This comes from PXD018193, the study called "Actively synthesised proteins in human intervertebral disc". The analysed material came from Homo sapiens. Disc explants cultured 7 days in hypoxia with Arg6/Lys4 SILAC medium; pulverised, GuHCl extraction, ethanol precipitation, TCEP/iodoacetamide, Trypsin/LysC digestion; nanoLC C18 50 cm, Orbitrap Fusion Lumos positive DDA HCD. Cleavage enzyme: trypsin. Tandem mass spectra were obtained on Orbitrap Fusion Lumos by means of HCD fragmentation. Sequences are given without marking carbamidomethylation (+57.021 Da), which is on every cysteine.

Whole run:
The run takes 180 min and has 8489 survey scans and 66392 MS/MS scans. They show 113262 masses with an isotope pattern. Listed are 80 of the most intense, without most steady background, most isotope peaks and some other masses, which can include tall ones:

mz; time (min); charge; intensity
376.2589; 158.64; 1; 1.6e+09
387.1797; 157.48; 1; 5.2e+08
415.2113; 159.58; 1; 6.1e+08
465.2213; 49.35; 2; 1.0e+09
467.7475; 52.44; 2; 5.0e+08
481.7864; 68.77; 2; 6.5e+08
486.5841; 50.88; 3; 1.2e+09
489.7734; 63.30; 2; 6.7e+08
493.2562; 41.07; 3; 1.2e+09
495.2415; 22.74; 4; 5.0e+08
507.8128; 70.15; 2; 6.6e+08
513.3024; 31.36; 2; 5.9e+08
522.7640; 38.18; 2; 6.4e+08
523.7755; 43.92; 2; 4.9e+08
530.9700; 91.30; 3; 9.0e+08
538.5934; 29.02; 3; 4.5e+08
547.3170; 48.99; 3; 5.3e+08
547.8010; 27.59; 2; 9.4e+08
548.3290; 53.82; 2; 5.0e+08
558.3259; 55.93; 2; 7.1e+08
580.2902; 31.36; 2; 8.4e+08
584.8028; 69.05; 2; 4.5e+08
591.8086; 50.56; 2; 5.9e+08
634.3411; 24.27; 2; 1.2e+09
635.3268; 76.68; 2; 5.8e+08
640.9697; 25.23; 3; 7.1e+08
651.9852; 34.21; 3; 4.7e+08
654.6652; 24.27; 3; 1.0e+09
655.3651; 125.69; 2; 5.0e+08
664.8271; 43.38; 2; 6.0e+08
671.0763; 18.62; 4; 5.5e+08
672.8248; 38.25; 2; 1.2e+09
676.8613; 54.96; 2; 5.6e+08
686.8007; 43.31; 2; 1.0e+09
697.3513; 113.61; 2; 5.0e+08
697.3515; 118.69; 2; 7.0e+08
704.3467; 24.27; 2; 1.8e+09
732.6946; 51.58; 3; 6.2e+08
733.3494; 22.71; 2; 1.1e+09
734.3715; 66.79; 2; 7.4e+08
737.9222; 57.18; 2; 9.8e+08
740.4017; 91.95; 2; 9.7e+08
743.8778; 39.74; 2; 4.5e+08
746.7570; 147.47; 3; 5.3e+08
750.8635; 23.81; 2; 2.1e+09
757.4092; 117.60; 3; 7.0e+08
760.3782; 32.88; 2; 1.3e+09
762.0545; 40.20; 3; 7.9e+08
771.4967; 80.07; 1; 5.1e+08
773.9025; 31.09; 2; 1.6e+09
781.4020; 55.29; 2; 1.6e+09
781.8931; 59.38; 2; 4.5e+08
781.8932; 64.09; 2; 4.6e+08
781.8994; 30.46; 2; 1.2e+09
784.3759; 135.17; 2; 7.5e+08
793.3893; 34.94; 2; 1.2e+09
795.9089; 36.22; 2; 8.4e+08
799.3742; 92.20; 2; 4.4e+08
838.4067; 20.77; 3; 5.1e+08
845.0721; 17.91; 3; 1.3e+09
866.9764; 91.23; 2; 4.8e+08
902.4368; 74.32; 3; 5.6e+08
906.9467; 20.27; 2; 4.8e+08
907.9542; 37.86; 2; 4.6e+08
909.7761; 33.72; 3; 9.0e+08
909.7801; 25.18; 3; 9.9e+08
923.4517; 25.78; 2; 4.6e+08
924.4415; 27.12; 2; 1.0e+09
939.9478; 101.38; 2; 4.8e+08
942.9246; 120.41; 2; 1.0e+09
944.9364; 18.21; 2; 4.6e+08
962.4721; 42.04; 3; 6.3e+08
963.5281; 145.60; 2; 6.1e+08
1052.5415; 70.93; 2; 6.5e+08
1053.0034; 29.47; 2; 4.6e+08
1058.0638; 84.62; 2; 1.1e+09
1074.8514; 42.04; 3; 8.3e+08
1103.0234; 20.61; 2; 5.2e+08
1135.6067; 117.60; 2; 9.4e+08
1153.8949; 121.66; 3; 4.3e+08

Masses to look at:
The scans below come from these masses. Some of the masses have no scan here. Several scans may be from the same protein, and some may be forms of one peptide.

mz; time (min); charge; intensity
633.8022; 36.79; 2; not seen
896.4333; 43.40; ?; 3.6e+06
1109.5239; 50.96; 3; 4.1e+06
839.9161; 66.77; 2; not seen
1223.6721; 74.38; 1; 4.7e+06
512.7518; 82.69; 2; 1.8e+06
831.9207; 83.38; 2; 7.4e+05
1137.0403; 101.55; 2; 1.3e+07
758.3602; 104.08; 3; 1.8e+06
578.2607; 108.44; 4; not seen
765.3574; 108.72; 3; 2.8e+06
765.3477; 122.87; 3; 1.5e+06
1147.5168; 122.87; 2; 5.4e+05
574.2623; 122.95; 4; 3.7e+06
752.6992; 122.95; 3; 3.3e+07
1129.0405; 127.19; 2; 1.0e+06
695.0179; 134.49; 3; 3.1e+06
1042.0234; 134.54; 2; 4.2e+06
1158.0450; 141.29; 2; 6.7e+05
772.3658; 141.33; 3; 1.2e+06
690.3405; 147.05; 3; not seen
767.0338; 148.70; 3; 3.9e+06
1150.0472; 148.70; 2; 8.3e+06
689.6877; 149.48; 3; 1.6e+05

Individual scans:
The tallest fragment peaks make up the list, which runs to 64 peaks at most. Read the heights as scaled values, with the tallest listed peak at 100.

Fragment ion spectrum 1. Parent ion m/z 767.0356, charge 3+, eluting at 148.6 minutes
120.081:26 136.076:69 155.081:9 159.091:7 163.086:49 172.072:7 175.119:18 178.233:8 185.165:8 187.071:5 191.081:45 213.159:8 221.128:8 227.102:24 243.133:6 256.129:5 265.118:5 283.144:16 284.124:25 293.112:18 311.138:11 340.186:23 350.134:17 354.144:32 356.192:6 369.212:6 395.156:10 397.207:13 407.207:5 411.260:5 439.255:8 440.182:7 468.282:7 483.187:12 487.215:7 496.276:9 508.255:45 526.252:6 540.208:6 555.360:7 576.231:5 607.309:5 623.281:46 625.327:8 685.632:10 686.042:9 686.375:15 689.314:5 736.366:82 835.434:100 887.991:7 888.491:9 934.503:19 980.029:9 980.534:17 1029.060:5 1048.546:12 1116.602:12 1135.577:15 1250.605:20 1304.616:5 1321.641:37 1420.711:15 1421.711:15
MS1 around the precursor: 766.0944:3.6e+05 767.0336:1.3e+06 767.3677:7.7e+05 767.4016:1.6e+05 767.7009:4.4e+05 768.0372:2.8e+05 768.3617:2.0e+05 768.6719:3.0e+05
Call: [+43.0058]-FYEGPELVADSNVVLDTTMR (probable)
Assignments: 175.119 = y1 +R; 407.207 = y3 +TM; 508.255 = y4 +T; 623.281 = y5 +D; 736.366 = y6 +L; 835.434 = y7 +V; 934.503 = y8 +V; 1048.546 = y9 +N; 1135.577 = y10 +S; 1250.605 = y11 +D; 1321.641 = y12 +A; 1420.711 = y13 +V; 191.081 = b1 +[+43.0058]-F; 354.144 = b2 +Y; 483.187 = b3 +E; 540.208 = b4 +G; 1304.616 = y12-NH3; 163.086 = a1; 155.081 = int(GP); 185.165 = int(LV-CO); 187.071 = int(EG); 213.159 = int(LV); 227.102 = int(PE); 243.133 = int(EL); 265.118 = int(YE-CO); 284.124 = int(EGP); 293.112 = int(YE); 340.186 = int(PEL); 350.134 = int(YEG); 397.207 = int(GPEL); 439.255 = int(PELV); 120.081 = Imm-F; 136.076 = Imm-Y; 1421.711 = y13 M+1

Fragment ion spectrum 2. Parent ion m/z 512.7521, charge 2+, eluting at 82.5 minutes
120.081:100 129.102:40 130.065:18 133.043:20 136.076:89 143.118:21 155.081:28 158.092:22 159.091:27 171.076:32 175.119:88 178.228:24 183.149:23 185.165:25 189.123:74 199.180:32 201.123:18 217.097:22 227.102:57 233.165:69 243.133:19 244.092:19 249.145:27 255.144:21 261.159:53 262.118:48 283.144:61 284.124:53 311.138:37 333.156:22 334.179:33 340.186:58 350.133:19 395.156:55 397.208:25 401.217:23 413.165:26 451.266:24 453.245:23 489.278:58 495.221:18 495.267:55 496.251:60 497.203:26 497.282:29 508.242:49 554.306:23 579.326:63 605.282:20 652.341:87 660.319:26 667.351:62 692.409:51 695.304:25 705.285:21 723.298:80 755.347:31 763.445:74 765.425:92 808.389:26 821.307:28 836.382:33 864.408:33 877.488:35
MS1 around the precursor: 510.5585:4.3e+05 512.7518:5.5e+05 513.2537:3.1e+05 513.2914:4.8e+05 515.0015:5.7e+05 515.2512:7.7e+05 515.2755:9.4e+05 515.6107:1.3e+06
Call: FYEGPELVA (uncertain)
Assignments: 189.123 = y2 +VA; 311.138 = b2 +FY; 497.203 = b4 +EG; 723.298 = b6 +PE; 836.382 = b7 +L; 705.285 = b6-H2O; 283.144 = a2; 695.304 = a6; 808.389 = a7; 284.124 = int(EGP); 340.186 = int(PEL); 350.133 = int(YEG); 397.208 = int(GPEL); 413.165 = int(EGPE); 120.081 = Imm-F; 136.076 = Imm-Y

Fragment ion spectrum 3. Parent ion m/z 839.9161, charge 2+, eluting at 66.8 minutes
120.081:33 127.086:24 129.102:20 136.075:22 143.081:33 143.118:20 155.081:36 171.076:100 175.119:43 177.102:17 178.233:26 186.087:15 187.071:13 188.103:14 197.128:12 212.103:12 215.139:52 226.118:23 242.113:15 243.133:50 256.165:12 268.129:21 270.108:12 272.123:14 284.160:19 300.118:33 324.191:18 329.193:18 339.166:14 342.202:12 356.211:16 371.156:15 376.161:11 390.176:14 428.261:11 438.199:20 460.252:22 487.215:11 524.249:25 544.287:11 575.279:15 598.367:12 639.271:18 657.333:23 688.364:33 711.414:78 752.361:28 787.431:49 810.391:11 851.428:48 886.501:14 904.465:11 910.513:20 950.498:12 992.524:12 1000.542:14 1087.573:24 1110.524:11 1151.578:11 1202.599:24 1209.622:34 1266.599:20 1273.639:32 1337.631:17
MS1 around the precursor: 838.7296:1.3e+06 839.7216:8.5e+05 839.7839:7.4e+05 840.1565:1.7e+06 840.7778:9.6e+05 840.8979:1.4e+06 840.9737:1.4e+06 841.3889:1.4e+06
Call: ELVADSNVVLDTTM[+15.9949]R (secure)
Assignments: 175.119 = y1 +R; 524.249 = y4 +TTM[+15.9949]; 639.271 = y5 +D; 752.361 = y6 +L; 851.428 = y7 +V; 950.498 = y8 +V; 1151.578 = y10 +SN; 1266.599 = y11 +D; 1337.631 = y12 +A; 243.133 = b2 +EL; 342.202 = b3 +V; 460.252 = y4-CH4SO; 575.279 = y5-CH4SO; 688.364 = y6-CH4SO; 787.431 = y7-CH4SO; 886.501 = y8-CH4SO; 1000.542 = y9-CH4SO; 1087.573 = y10-CH4SO; 1202.599 = y11-CH4SO; 1273.639 = y12-CH4SO; 324.191 = b3-H2O; 810.391 = b8-H2O; 215.139 = a2

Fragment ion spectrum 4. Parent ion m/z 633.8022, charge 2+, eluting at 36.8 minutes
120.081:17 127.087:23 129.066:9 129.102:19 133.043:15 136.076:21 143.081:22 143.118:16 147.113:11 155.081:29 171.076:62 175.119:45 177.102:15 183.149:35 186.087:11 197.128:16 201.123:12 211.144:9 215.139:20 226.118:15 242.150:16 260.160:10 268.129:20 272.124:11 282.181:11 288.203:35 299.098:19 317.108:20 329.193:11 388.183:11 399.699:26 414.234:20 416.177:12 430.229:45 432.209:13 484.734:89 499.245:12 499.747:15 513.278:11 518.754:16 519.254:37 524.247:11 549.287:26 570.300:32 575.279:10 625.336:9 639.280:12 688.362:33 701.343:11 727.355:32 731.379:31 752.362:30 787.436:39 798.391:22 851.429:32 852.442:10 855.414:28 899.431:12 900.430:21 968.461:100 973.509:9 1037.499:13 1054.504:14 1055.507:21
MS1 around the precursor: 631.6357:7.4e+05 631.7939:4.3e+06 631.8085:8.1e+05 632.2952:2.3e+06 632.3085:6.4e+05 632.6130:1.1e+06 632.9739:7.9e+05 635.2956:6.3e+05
Against scan 3, this peptide measures about 412.23 Da lighter. Shared peaks include that scan's y1, y4, y5, y6 and y7.
Call: DSNVVLDTTM[+15.9949]R (probable)
Assignments: 175.119 = y1 +R; 524.247 = y4 +TTM[+15.9949]; 639.280 = y5 +D; 752.362 = y6 +L; 851.429 = y7 +V; 317.108 = b3 +DSN; 416.177 = b4 +V; 575.279 = y5-CH4SO; 688.362 = y6-CH4SO; 787.436 = y7-CH4SO; 299.098 = b3-H2O; 388.183 = a4

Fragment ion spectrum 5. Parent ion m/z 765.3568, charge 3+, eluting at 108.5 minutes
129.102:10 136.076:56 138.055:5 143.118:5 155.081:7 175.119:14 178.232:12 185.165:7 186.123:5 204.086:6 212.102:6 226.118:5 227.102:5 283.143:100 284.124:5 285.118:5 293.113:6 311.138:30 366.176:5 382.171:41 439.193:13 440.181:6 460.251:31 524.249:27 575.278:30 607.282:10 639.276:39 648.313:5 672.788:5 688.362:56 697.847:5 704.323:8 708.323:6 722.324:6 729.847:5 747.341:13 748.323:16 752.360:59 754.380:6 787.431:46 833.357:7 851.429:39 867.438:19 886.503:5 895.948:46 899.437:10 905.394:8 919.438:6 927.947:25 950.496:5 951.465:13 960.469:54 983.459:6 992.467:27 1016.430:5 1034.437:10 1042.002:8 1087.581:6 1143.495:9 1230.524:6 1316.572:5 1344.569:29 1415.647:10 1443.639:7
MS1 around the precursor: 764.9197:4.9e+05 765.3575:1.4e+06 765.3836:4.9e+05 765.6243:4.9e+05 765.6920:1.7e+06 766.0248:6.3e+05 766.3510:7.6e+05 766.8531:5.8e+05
Compared with scan 3, the neutral mass is about 615.23 Da heavier. Recurring here: scan 3's y1, y4, y5, y6, y7 and y8.
Call: FYEGPELVADSNVVLDTTM[+15.9949]R with a sodium ion in place of a proton (+21.982 Da) (unlocalised) (probable)
Assignments: 175.119 = y1 +R; 212.102 = y3^2 +TM[+15.9949]; 524.249 = y4 +T; 639.276 = y5 +D; 752.360 = y6 +L; 851.429 = y7 +V; 950.496 = y8 +V; 729.847 = y13^2; 899.437 = y16^2 +PEL; 927.947 = y17^2 +G; 992.467 = y18^2 +E; 311.138 = b2 +FY; 440.181 = b3 +E; 1143.495 = b10; 1230.524 = b11 +S; 1344.569 = b12 +N; 1443.639 = b13 +V; 460.251 = y4-CH4SO; 575.278 = y5-CH4SO; 688.362 = y6-CH4SO; 787.431 = y7-CH4SO; 886.503 = y8-CH4SO; 697.847 = y13-CH4SO^2; 867.438 = y16-CH4SO^2; 895.948 = y17-CH4SO^2; 919.438 = y17-NH3^2; 960.469 = y18-CH4SO^2; 983.459 = y18-H2O^2; 283.143 = a2; 1316.572 = a12; 1415.647 = a13; 155.081 = int(GP); 227.102 = int(PE); 284.124 = int(EGP); 293.113 = int(YE); 136.076 = Imm-Y

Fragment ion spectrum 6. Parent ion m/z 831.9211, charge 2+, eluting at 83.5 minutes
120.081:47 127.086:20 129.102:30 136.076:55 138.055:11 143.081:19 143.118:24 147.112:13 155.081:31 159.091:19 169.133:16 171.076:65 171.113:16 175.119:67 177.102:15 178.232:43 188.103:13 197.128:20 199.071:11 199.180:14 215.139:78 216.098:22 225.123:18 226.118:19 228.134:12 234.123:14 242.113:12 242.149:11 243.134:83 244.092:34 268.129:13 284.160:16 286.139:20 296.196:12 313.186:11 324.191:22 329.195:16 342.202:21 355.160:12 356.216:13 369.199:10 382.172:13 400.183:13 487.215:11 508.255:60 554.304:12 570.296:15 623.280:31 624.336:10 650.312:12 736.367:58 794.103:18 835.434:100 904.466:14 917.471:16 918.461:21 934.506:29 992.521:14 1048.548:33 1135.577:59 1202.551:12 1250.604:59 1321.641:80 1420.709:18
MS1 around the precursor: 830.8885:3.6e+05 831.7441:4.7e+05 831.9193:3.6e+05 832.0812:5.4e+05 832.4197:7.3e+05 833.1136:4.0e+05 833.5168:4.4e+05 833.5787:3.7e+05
Against scan 3, this peptide measures about 15.99 Da lighter. Shared peaks include scan 3's b2, b3 and y1. Moved by the same mass: that scan's y4 to 508.255, y5 to 623.280, y6 to 736.367, y7 to 835.434, y8 to 934.506.
Call: ELVADSNVVLDTTMR (secure)
Assignments: 175.119 = y1 +R; 508.255 = y4 +TTM; 623.280 = y5 +D; 736.367 = y6 +L; 835.434 = y7 +V; 934.506 = y8 +V; 1048.548 = y9 +N; 1135.577 = y10 +S; 1250.604 = y11 +D; 1321.641 = y12 +A; 1420.709 = y13 +V; 243.134 = b2 +EL; 342.202 = b3 +V; 917.471 = y8-NH3; 225.123 = b2-H2O; 324.191 = b3-H2O; 215.139 = a2; 143.118 = int(VA-CO); 171.113 = int(VA); 286.139 = int(VAD); 313.186 = int(NVV)

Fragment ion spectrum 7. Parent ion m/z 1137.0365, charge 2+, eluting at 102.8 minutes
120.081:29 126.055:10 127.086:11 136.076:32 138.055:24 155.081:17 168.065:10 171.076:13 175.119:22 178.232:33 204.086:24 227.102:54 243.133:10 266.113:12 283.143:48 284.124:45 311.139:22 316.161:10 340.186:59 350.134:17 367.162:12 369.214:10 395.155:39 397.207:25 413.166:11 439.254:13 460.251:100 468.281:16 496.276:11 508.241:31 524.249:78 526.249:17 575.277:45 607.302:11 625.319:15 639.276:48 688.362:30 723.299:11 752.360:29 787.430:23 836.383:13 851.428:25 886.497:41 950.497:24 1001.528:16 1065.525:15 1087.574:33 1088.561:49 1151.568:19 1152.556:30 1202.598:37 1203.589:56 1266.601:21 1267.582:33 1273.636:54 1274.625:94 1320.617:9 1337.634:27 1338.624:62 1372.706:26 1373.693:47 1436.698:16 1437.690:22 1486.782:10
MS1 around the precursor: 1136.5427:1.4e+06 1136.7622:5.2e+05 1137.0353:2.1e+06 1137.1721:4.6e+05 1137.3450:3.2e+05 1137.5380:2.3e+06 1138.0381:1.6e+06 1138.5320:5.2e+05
Against scan 5, this peptide measures about 20.99 Da lighter. Shared peaks include scan 5's b2, y1, y4, y5, y6, y7 and y8.
Call: FYEGPELVADSN[+0.9840]VVLDTTM[+15.9949]R (secure)
Assignments: 175.119 = y1 +R; 524.249 = y4 +TTM[+15.9949]; 639.276 = y5 +D; 752.360 = y6 +L; 851.428 = y7 +V; 950.497 = y8 +V; 1065.525 = y9 +N[+0.9840]; 1152.556 = y10 +S; 1267.582 = y11 +D; 1338.624 = y12 +A; 1437.690 = y13 +V; 311.139 = b2 +FY; 723.299 = b6; 836.383 = b7 +L; 460.251 = y4-CH4SO; 575.277 = y5-CH4SO; 688.362 = y6-CH4SO; 787.430 = y7-CH4SO; 886.497 = y8-CH4SO; 1001.528 = y9-CH4SO; 1088.561 = y10-CH4SO; 1203.589 = y11-CH4SO; 1274.625 = y12-CH4SO; 1320.617 = y12-H2O; 1373.693 = y13-CH4SO; 1486.782 = y14-CH4SO; 283.143 = a2; 266.113 = int(EGP-H2O); 284.124 = int(EGP); 340.186 = int(PEL); 350.134 = int(YEG); 397.207 = int(GPEL); 413.166 = int(EGPE); 439.254 = int(PELV); 625.319 = int(PELVAD); 120.081 = Imm-F; 136.076 = Imm-Y

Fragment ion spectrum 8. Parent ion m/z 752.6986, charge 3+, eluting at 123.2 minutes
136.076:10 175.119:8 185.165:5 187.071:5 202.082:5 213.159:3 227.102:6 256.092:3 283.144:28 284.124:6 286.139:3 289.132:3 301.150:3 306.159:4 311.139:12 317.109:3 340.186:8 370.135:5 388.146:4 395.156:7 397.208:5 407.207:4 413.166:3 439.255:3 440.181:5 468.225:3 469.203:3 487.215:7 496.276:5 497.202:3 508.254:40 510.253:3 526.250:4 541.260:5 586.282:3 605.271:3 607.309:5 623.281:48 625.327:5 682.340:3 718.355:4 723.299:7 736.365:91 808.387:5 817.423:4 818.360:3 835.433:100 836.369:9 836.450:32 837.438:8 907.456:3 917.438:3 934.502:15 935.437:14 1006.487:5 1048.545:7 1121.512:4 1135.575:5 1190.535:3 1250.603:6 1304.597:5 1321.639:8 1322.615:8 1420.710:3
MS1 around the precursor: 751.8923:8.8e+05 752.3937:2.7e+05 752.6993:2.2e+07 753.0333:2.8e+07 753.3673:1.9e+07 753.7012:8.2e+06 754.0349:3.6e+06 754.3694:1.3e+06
Against scan 1, this peptide measures about 43.01 Da lighter. The peaks in common include that scan's y6, y7, y8, y9, y10, y11, y12 and y13. Moved by the same mass: that scan's b2 to 311.139, b3 to 440.181, b4 to 497.202.
Call: FYEGPELVADSNVVLDTTMR (secure)
Assignments: 175.119 = y1 +R; 306.159 = y2 +M; 407.207 = y3 +T; 508.254 = y4 +T; 623.281 = y5 +D; 736.365 = y6 +L; 835.433 = y7 +V; 934.502 = y8 +V; 1048.545 = y9 +N; 1135.575 = y10 +S; 1250.603 = y11 +D; 1321.639 = y12 +A; 1420.710 = y13 +V; 311.139 = b2 +FY; 440.181 = b3 +E; 497.202 = b4 +G; 723.299 = b6 +PE; 1006.487 = b9 +LVA; 1121.512 = b10 +D; 289.132 = y2-NH3; 605.271 = y5-H2O; 718.355 = y6-H2O; 817.423 = y7-H2O; 917.438 = b8-H2O; 1190.535 = b11-H2O; 283.144 = a2; 185.165 = int(LV-CO); 187.071 = int(EG); 202.082 = int(SN); 213.159 = int(LV); 227.102 = int(PE); 284.124 = int(EGP); 286.139 = int(VAD); 301.150 = int(SNV); 317.109 = int(DSN); 340.186 = int(PEL); 388.146 = int(ADSN); 397.208 = int(GPEL); 413.166 = int(EGPE); 439.255 = int(PELV); 136.076 = Imm-Y

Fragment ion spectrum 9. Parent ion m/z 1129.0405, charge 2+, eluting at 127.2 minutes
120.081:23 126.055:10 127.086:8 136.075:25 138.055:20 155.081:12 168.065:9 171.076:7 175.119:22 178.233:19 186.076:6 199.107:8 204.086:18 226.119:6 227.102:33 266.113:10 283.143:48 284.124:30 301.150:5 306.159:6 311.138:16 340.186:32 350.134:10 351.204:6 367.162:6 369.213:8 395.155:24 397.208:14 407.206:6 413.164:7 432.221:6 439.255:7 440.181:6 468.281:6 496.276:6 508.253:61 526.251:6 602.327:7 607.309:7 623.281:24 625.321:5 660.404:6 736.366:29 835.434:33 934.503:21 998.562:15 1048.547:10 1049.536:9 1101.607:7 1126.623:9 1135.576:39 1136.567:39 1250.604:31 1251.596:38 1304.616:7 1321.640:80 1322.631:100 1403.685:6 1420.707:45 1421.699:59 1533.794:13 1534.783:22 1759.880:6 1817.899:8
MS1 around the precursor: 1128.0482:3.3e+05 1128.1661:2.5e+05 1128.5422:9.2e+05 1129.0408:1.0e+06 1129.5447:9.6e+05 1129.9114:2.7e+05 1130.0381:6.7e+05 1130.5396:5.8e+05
Call: FYEGPELVADSNVVLDTTMR with an M+1 precursor (favoured)
Assignments: 175.119 = y1 +R; 306.159 = y2 +M; 407.206 = y3 +T; 508.253 = y4 +T; 623.281 = y5 +D; 736.366 = y6 +L; 835.434 = y7 +V; 934.503 = y8 +V; 1048.547 = y9 +N; 1135.576 = y10 +S; 1250.604 = y11 +D; 1321.640 = y12 +A; 1420.707 = y13 +V; 1533.794 = y14 +L; 1759.880 = y16 +PE; 311.138 = b2 +FY; 440.181 = b3 +E; 1304.616 = y12-NH3; 1403.685 = y13-NH3; 283.143 = a2; 127.086 = int(GP-CO); 155.081 = int(GP); 199.107 = int(PE-CO); 227.102 = int(PE); 266.113 = int(EGP-H2O); 284.124 = int(EGP); 301.150 = int(SNV); 340.186 = int(PEL); 350.134 = int(YEG); 397.208 = int(GPEL); 413.164 = int(EGPE); 439.255 = int(PELV); 625.321 = int(PELVAD); 120.081 = Imm-F; 136.075 = Imm-Y; 1421.699 = y13 M+1

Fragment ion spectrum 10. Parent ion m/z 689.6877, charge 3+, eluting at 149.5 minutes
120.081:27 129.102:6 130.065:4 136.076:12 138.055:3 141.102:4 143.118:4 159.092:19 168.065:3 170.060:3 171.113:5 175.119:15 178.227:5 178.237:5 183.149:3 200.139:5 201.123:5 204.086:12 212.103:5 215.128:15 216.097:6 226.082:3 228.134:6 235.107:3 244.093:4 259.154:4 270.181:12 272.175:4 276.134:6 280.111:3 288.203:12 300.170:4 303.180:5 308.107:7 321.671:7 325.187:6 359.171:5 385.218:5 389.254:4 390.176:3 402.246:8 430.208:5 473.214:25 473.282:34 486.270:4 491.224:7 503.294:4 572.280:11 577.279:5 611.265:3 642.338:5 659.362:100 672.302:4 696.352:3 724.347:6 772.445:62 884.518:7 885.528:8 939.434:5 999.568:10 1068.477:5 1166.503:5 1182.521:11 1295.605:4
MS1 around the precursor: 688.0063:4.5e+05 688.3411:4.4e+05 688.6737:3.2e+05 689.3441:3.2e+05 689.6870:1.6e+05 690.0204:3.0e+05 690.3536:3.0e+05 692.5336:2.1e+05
Call: LGVFCFSQENIIWANLR (secure)
Assignments: 175.119 = y1 +R; 288.203 = y2 +L; 402.246 = y3 +N; 473.282 = y4 +A; 659.362 = y5 +W; 772.445 = y6 +I; 885.528 = y7 +I; 999.568 = y8 +N; 171.113 = b2 +LG; 270.181 = b3 +V; 577.279 = b5 +FC; 724.347 = b6 +F; 939.434 = b8 +SQ; 1068.477 = b9 +E; 1182.521 = b10 +N; 1295.605 = b11 +I; 385.218 = y3-NH3; 642.338 = y5-NH3; 321.671 = y5-NH3^2; 143.118 = a2; 696.352 = a6; 200.139 = int(NI-CO); 216.097 = int(SQ); 226.082 = int(EN-H2O); 228.134 = int(NI); 235.107 = int(FS); 244.093 = int(EN); 272.175 = int(IW-CO); 280.111 = int(FC-CO); 300.170 = int(IW); 308.107 = int(FC); 120.081 = Imm-F; 159.092 = Imm-W

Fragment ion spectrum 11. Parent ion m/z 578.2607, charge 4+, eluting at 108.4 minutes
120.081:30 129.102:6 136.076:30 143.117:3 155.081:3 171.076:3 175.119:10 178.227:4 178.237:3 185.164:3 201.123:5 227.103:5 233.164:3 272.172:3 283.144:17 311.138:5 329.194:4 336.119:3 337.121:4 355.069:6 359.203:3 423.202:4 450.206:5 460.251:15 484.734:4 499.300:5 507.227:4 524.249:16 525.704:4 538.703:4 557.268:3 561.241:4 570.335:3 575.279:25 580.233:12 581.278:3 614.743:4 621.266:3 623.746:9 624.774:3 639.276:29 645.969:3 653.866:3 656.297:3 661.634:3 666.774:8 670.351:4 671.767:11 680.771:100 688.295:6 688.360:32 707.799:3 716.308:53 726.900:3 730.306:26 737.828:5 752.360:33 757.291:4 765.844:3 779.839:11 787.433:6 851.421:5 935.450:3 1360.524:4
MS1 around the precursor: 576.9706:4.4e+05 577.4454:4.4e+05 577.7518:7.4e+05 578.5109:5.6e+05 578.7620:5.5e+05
Compared with scan 5, the neutral mass is about 15.97 Da heavier. Shared peaks include scan 5's b2, y1, y4, y5, y6 and y7. Shifted by that mass, divided by the ion's charge: scan 5's b12 to 1360.524, y13^2 to 737.828.
Call: FYEGPELVADSNVVLDTTM[+15.9949]R plus a calcium ion in place of two protons (+37.947 Da), site not determined (probable)
Assignments: 175.119 = y1 +R; 423.202 = y3 +TM[+15.9949]; 524.249 = y4 +T; 639.276 = y5 +D; 752.360 = y6 +L; 851.421 = y7 +V; 688.295 = y12^2; 737.828 = y13^2 +V; 311.138 = b2 +FY; 935.450 = b8; 1360.524 = b12; 359.203 = y3-CH4SO; 460.251 = y4-CH4SO; 507.227 = y4-NH3; 575.279 = y5-CH4SO; 621.266 = y5-H2O; 688.360 = y6-CH4SO; 787.433 = y7-CH4SO; 656.297 = y12-CH4SO^2; 283.144 = a2; 120.081 = Imm-F; 136.076 = Imm-Y

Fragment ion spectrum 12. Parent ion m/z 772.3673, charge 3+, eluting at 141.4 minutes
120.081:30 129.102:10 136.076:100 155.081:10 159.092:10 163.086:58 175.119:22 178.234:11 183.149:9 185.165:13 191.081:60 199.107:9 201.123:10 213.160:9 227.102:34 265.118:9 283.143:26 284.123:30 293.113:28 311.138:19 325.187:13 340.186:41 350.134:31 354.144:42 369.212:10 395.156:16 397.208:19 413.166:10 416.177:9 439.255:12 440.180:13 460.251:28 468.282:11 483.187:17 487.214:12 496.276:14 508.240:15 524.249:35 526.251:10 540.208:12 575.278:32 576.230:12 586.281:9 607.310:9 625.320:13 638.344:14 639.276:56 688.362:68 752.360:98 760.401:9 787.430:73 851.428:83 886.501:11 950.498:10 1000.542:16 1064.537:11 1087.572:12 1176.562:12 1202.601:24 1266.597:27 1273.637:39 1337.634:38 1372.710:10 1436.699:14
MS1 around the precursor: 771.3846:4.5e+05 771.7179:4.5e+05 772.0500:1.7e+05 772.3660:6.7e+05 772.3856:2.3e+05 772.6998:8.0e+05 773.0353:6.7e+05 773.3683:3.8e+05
Relative to scan 1, this peptide measures about 16.00 Da heavier. Recurring here: that scan's b1, b2, b3, b4 and y1. Moved by the same mass: scan 1's y4 to 524.249, y5 to 639.276, y6 to 752.360, y7 to 851.428, y8 to 950.498.
Call: [+43.0058]-FYEGPELVADSNVVLDTTM[+15.9949]R (probable)
Assignments: 175.119 = y1 +R; 524.249 = y4 +TTM[+15.9949]; 639.276 = y5 +D; 752.360 = y6 +L; 851.428 = y7 +V; 950.498 = y8 +V; 1064.537 = y9 +N; 1266.597 = y11 +DS; 1337.634 = y12 +A; 1436.699 = y13 +V; 191.081 = b1 +[+43.0058]-F; 354.144 = b2 +Y; 483.187 = b3 +E; 540.208 = b4 +G; 460.251 = y4-CH4SO; 575.278 = y5-CH4SO; 311.138 = y5-H2O^2; 688.362 = y6-CH4SO; 787.430 = y7-CH4SO; 886.501 = y8-CH4SO; 1000.542 = y9-CH4SO; 1087.572 = y10-CH4SO; 1202.601 = y11-CH4SO; 1273.637 = y12-CH4SO; 1372.710 = y13-CH4SO; 163.086 = a1; 155.081 = int(GP); 185.165 = int(LV-CO); 199.107 = int(PE-CO); 213.160 = int(LV); 227.102 = int(PE); 265.118 = int(YE-CO); 284.123 = int(EGP); 293.113 = int(YE); 340.186 = int(PEL); 350.134 = int(YEG); 397.208 = int(GPEL); 413.166 = int(EGPE); 416.177 = int(DSNV); 439.255 = int(PELV); 625.320 = int(PELVAD); 120.081 = Imm-F; 136.076 = Imm-Y

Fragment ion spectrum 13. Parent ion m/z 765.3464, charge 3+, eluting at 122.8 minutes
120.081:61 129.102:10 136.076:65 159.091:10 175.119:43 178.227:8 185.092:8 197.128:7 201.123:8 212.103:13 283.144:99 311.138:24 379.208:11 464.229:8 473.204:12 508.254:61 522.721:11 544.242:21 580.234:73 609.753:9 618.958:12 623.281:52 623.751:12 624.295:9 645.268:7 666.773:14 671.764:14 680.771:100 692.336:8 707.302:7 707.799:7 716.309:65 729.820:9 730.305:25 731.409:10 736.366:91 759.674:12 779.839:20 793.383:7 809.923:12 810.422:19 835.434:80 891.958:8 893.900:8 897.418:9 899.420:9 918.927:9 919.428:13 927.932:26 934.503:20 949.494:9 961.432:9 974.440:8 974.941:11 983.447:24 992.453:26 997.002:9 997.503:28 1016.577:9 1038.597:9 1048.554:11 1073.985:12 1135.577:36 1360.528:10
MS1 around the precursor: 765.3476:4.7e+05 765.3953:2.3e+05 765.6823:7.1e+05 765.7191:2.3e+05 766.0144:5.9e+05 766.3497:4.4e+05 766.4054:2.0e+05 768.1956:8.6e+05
Compared with scan 11, this peptide measures about 16.00 Da lighter. The peaks in common include that scan's b2, b12 and y1. Shifted by that mass: that scan's y4 to 508.254, y5 to 623.281, y6 to 736.366, y7 to 835.434.
Call: FYEGPELVADSNVVLDTTMR, carrying a calcium ion in place of two protons (+37.947 Da) at an undetermined site (probable)
Assignments: 175.119 = y1 +R; 508.254 = y4 +TTM; 623.281 = y5 +D; 736.366 = y6 +L; 835.434 = y7 +V; 934.503 = y8 +V; 1048.554 = y9 +N; 1135.577 = y10 +S; 899.420 = y16^2; 927.932 = y17^2 +G; 618.958 = y17^3; 992.453 = y18^2 +E; 1073.985 = y19^2 +Y; 311.138 = b2 +FY; 1360.528 = b12; 918.927 = y17-H2O^2; 983.447 = y18-H2O^2; 283.144 = a2; 759.674 = precursor-NH3^3; 120.081 = Imm-F; 136.076 = Imm-Y; 919.428 = y17-H2O^2 M+1

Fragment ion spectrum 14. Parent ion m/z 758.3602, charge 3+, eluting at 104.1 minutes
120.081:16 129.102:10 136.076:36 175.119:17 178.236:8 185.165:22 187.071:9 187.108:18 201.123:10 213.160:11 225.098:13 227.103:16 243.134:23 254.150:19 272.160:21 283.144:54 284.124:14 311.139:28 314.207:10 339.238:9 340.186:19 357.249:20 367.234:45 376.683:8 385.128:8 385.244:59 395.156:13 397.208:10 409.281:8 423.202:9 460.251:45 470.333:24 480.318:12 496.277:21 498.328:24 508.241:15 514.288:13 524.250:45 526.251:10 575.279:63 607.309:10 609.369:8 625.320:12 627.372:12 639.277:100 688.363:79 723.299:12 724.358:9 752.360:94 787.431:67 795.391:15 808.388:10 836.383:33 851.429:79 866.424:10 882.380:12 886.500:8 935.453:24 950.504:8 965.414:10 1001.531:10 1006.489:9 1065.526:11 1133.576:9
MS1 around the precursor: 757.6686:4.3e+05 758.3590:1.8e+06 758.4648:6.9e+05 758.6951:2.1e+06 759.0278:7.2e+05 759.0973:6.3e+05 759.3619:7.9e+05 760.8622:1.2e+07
The same neutral mass as scan 7, at another charge. The peaks in common include that scan's b7, y1, y4, y5, y6, y7, y8 and y9.
Call: FYEGPELVADSN[+0.9840]VVLDTTM[+15.9949]R (probable)
Assignments: 175.119 = y1 +R; 423.202 = y3 +TM[+15.9949]; 524.250 = y4 +T; 639.277 = y5 +D; 752.360 = y6 +L; 376.683 = y6^2; 851.429 = y7 +V; 950.504 = y8 +V; 1065.526 = y9 +N[+0.9840]; 311.139 = b2 +FY; 723.299 = b6; 836.383 = b7 +L; 935.453 = b8 +V; 1006.489 = b9 +A; 460.251 = y4-CH4SO; 575.279 = y5-CH4SO; 688.363 = y6-CH4SO; 787.431 = y7-CH4SO; 886.500 = y8-CH4SO; 1001.531 = y9-CH4SO; 283.144 = a2; 808.388 = a7; 284.124 = int(EGP); 340.186 = int(PEL); 397.208 = int(GPEL); 625.320 = int(PELVAD); 120.081 = Imm-F; 136.076 = Imm-Y

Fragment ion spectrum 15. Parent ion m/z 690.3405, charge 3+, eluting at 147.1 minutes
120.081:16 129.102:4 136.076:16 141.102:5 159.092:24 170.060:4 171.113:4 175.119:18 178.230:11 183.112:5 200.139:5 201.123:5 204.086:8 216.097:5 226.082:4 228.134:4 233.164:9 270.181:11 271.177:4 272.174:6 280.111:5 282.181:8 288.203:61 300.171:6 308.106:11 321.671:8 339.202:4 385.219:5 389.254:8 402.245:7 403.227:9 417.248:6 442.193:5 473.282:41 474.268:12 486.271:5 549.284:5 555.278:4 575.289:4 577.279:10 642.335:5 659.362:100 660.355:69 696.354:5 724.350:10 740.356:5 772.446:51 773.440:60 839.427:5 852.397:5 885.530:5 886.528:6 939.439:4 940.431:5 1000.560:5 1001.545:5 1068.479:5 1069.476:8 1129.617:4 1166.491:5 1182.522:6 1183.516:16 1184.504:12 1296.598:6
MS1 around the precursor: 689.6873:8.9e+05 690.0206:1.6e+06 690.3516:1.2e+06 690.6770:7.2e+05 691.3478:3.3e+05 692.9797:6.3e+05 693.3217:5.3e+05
Compared with scan 10, the neutral mass is about 1.96 Da heavier. Shared peaks include that scan's b6, y1, y2, y3, y4, y5, y6 and y7.
Call: LGVFCFSQ[+0.9840]EN[+0.9840]IIWANLR (uncertain) or LGVFCFSQEN[+0.9840]IIWANLR with an M+1 precursor (outside chance)
A deamidated peptide is hard to tell from a heavier isotope of the unmodified one.
Assignments under the best match: 175.119 = y1 +R; 288.203 = y2 +L; 402.245 = y3 +N; 473.282 = y4 +A; 659.362 = y5 +W; 772.446 = y6 +I; 885.530 = y7 +I; 1000.560 = y8 +N[+0.9840]; 171.113 = b2 +LG; 270.181 = b3 +V; 417.248 = b4 +F; 577.279 = b5 +C; 724.350 = b6 +F; 940.431 = b8 +SQ[+0.9840]; 271.177 = y2-NH3; 385.219 = y3-NH3; 642.335 = y5-NH3; 321.671 = y5-NH3^2; 1166.491 = b10-H2O; 389.254 = a4; 549.284 = a5; 696.354 = a6; 200.139 = int(NL-CO); 228.134 = int(NL); 272.174 = int(IW-CO); 280.111 = int(FC-CO); 300.171 = int(IW); 308.106 = int(FC); 120.081 = Imm-F; 159.092 = Imm-W

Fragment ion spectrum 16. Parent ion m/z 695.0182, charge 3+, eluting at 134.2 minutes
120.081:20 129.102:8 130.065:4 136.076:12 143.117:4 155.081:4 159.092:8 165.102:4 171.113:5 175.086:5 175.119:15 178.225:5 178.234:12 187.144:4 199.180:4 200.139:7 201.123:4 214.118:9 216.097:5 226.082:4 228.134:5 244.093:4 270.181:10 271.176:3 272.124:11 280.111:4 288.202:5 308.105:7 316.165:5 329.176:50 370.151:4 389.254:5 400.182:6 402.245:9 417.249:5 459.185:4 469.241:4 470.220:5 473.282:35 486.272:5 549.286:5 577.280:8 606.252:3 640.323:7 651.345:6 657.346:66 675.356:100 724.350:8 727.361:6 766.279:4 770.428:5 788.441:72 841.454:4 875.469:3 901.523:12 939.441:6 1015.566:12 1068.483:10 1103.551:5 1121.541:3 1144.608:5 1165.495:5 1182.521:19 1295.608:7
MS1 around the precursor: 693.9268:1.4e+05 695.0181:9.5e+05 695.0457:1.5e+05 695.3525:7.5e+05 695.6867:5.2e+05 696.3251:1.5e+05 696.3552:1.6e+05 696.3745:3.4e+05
Relative to scan 10, this peptide measures about 15.99 Da heavier. Recurring here: scan 10's b8, b9, b10, b11, y1, y2, y3 and y4. Shifted by that mass: scan 10's y5 to 675.356, y6 to 788.441, y7 to 901.523, y8 to 1015.566.
Call: LGVFCFSQENIIW[+15.9949]ANLR (probable)
Assignments: 175.119 = y1 +R; 288.202 = y2 +L; 402.245 = y3 +N; 473.282 = y4 +A; 675.356 = y5 +W[+15.9949]; 788.441 = y6 +I; 901.523 = y7 +I; 1015.566 = y8 +N; 1144.608 = y9 +E; 171.113 = b2 +LG; 270.181 = b3 +V; 417.249 = b4 +F; 577.280 = b5 +C; 724.350 = b6 +F; 939.441 = b8 +SQ; 1068.483 = b9 +E; 1182.521 = b10 +N; 1295.608 = b11 +I; 271.176 = y2-NH3; 1165.495 = b10-NH3; 143.117 = a2; 389.254 = a4; 549.286 = a5; 200.139 = int(NI-CO); 216.097 = int(SQ); 226.082 = int(EN-H2O); 228.134 = int(NI); 244.093 = int(EN); 280.111 = int(FC-CO); 308.105 = int(FC); 316.165 = int(IW[+15.9949]); 459.185 = int(SQEN); 120.081 = Imm-F; 159.092 = Imm-W

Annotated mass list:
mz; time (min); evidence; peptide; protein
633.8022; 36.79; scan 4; DSNVVLDTTM[+15.9949]R; COMP
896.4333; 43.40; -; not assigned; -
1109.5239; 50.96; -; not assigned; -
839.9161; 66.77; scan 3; ELVADSNVVLDTTM[+15.9949]R; COMP
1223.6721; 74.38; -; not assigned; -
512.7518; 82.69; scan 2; FYEGPELVA (uncertain); COMP, if the peptide is right
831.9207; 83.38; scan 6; ELVADSNVVLDTTMR; COMP
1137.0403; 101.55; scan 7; FYEGPELVADSN[+0.9840]VVLDTTM[+15.9949]R; COMP
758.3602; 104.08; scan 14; FYEGPELVADSN[+0.9840]VVLDTTM[+15.9949]R; COMP
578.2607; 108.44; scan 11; FYEGPELVADSNVVLDTTM[+15.9949]R, carrying a calcium ion in place of two protons (+37.947 Da) at an undetermined site; COMP
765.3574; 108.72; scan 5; FYEGPELVADSNVVLDTTM[+15.9949]R plus a sodium ion in place of a proton (+21.982 Da), site not determined; COMP
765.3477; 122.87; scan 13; FYEGPELVADSNVVLDTTMR and a calcium ion in place of two protons (+37.947 Da), position not fixed by the fragments; COMP
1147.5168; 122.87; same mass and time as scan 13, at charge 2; FYEGPELVADSNVVLDTTMR + a calcium ion in place of two protons (+37.947 Da) (site open); COMP
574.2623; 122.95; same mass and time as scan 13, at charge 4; FYEGPELVADSNVVLDTTMR with a calcium ion in place of two protons (+37.947 Da) (unlocalised); COMP
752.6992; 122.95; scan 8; FYEGPELVADSNVVLDTTMR; COMP
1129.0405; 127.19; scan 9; FYEGPELVADSNVVLDTTMR with an M+1 precursor (uncertain); COMP, if the peptide is right
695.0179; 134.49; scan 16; LGVFCFSQENIIW[+15.9949]ANLR; COMP
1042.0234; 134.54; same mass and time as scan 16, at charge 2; LGVFCFSQENIIW[+15.9949]ANLR; COMP
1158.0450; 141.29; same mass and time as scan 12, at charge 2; [+43.0058]-FYEGPELVADSNVVLDTTM[+15.9949]R; COMP
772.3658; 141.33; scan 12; [+43.0058]-FYEGPELVADSNVVLDTTM[+15.9949]R; COMP
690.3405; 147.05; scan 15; LGVFCFSQ[+0.9840]EN[+0.9840]IIWANLR (uncertain); COMP
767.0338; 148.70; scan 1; [+43.0058]-FYEGPELVADSNVVLDTTMR; COMP
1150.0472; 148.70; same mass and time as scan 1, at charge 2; [+43.0058]-FYEGPELVADSNVVLDTTMR; COMP
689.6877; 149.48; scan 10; LGVFCFSQENIIWANLR; COMP

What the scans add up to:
- Scans 1, 3, 4, 5, 6, 7, 8, 10, 11, 12, 13, 14, 15 and 16: 4 peptides of Cartilage oligomeric matrix protein (COMP, P49747). These scans cover residues 699-718 and 722-738 of its 757 residues. Scans 2 and 9 may belong here too.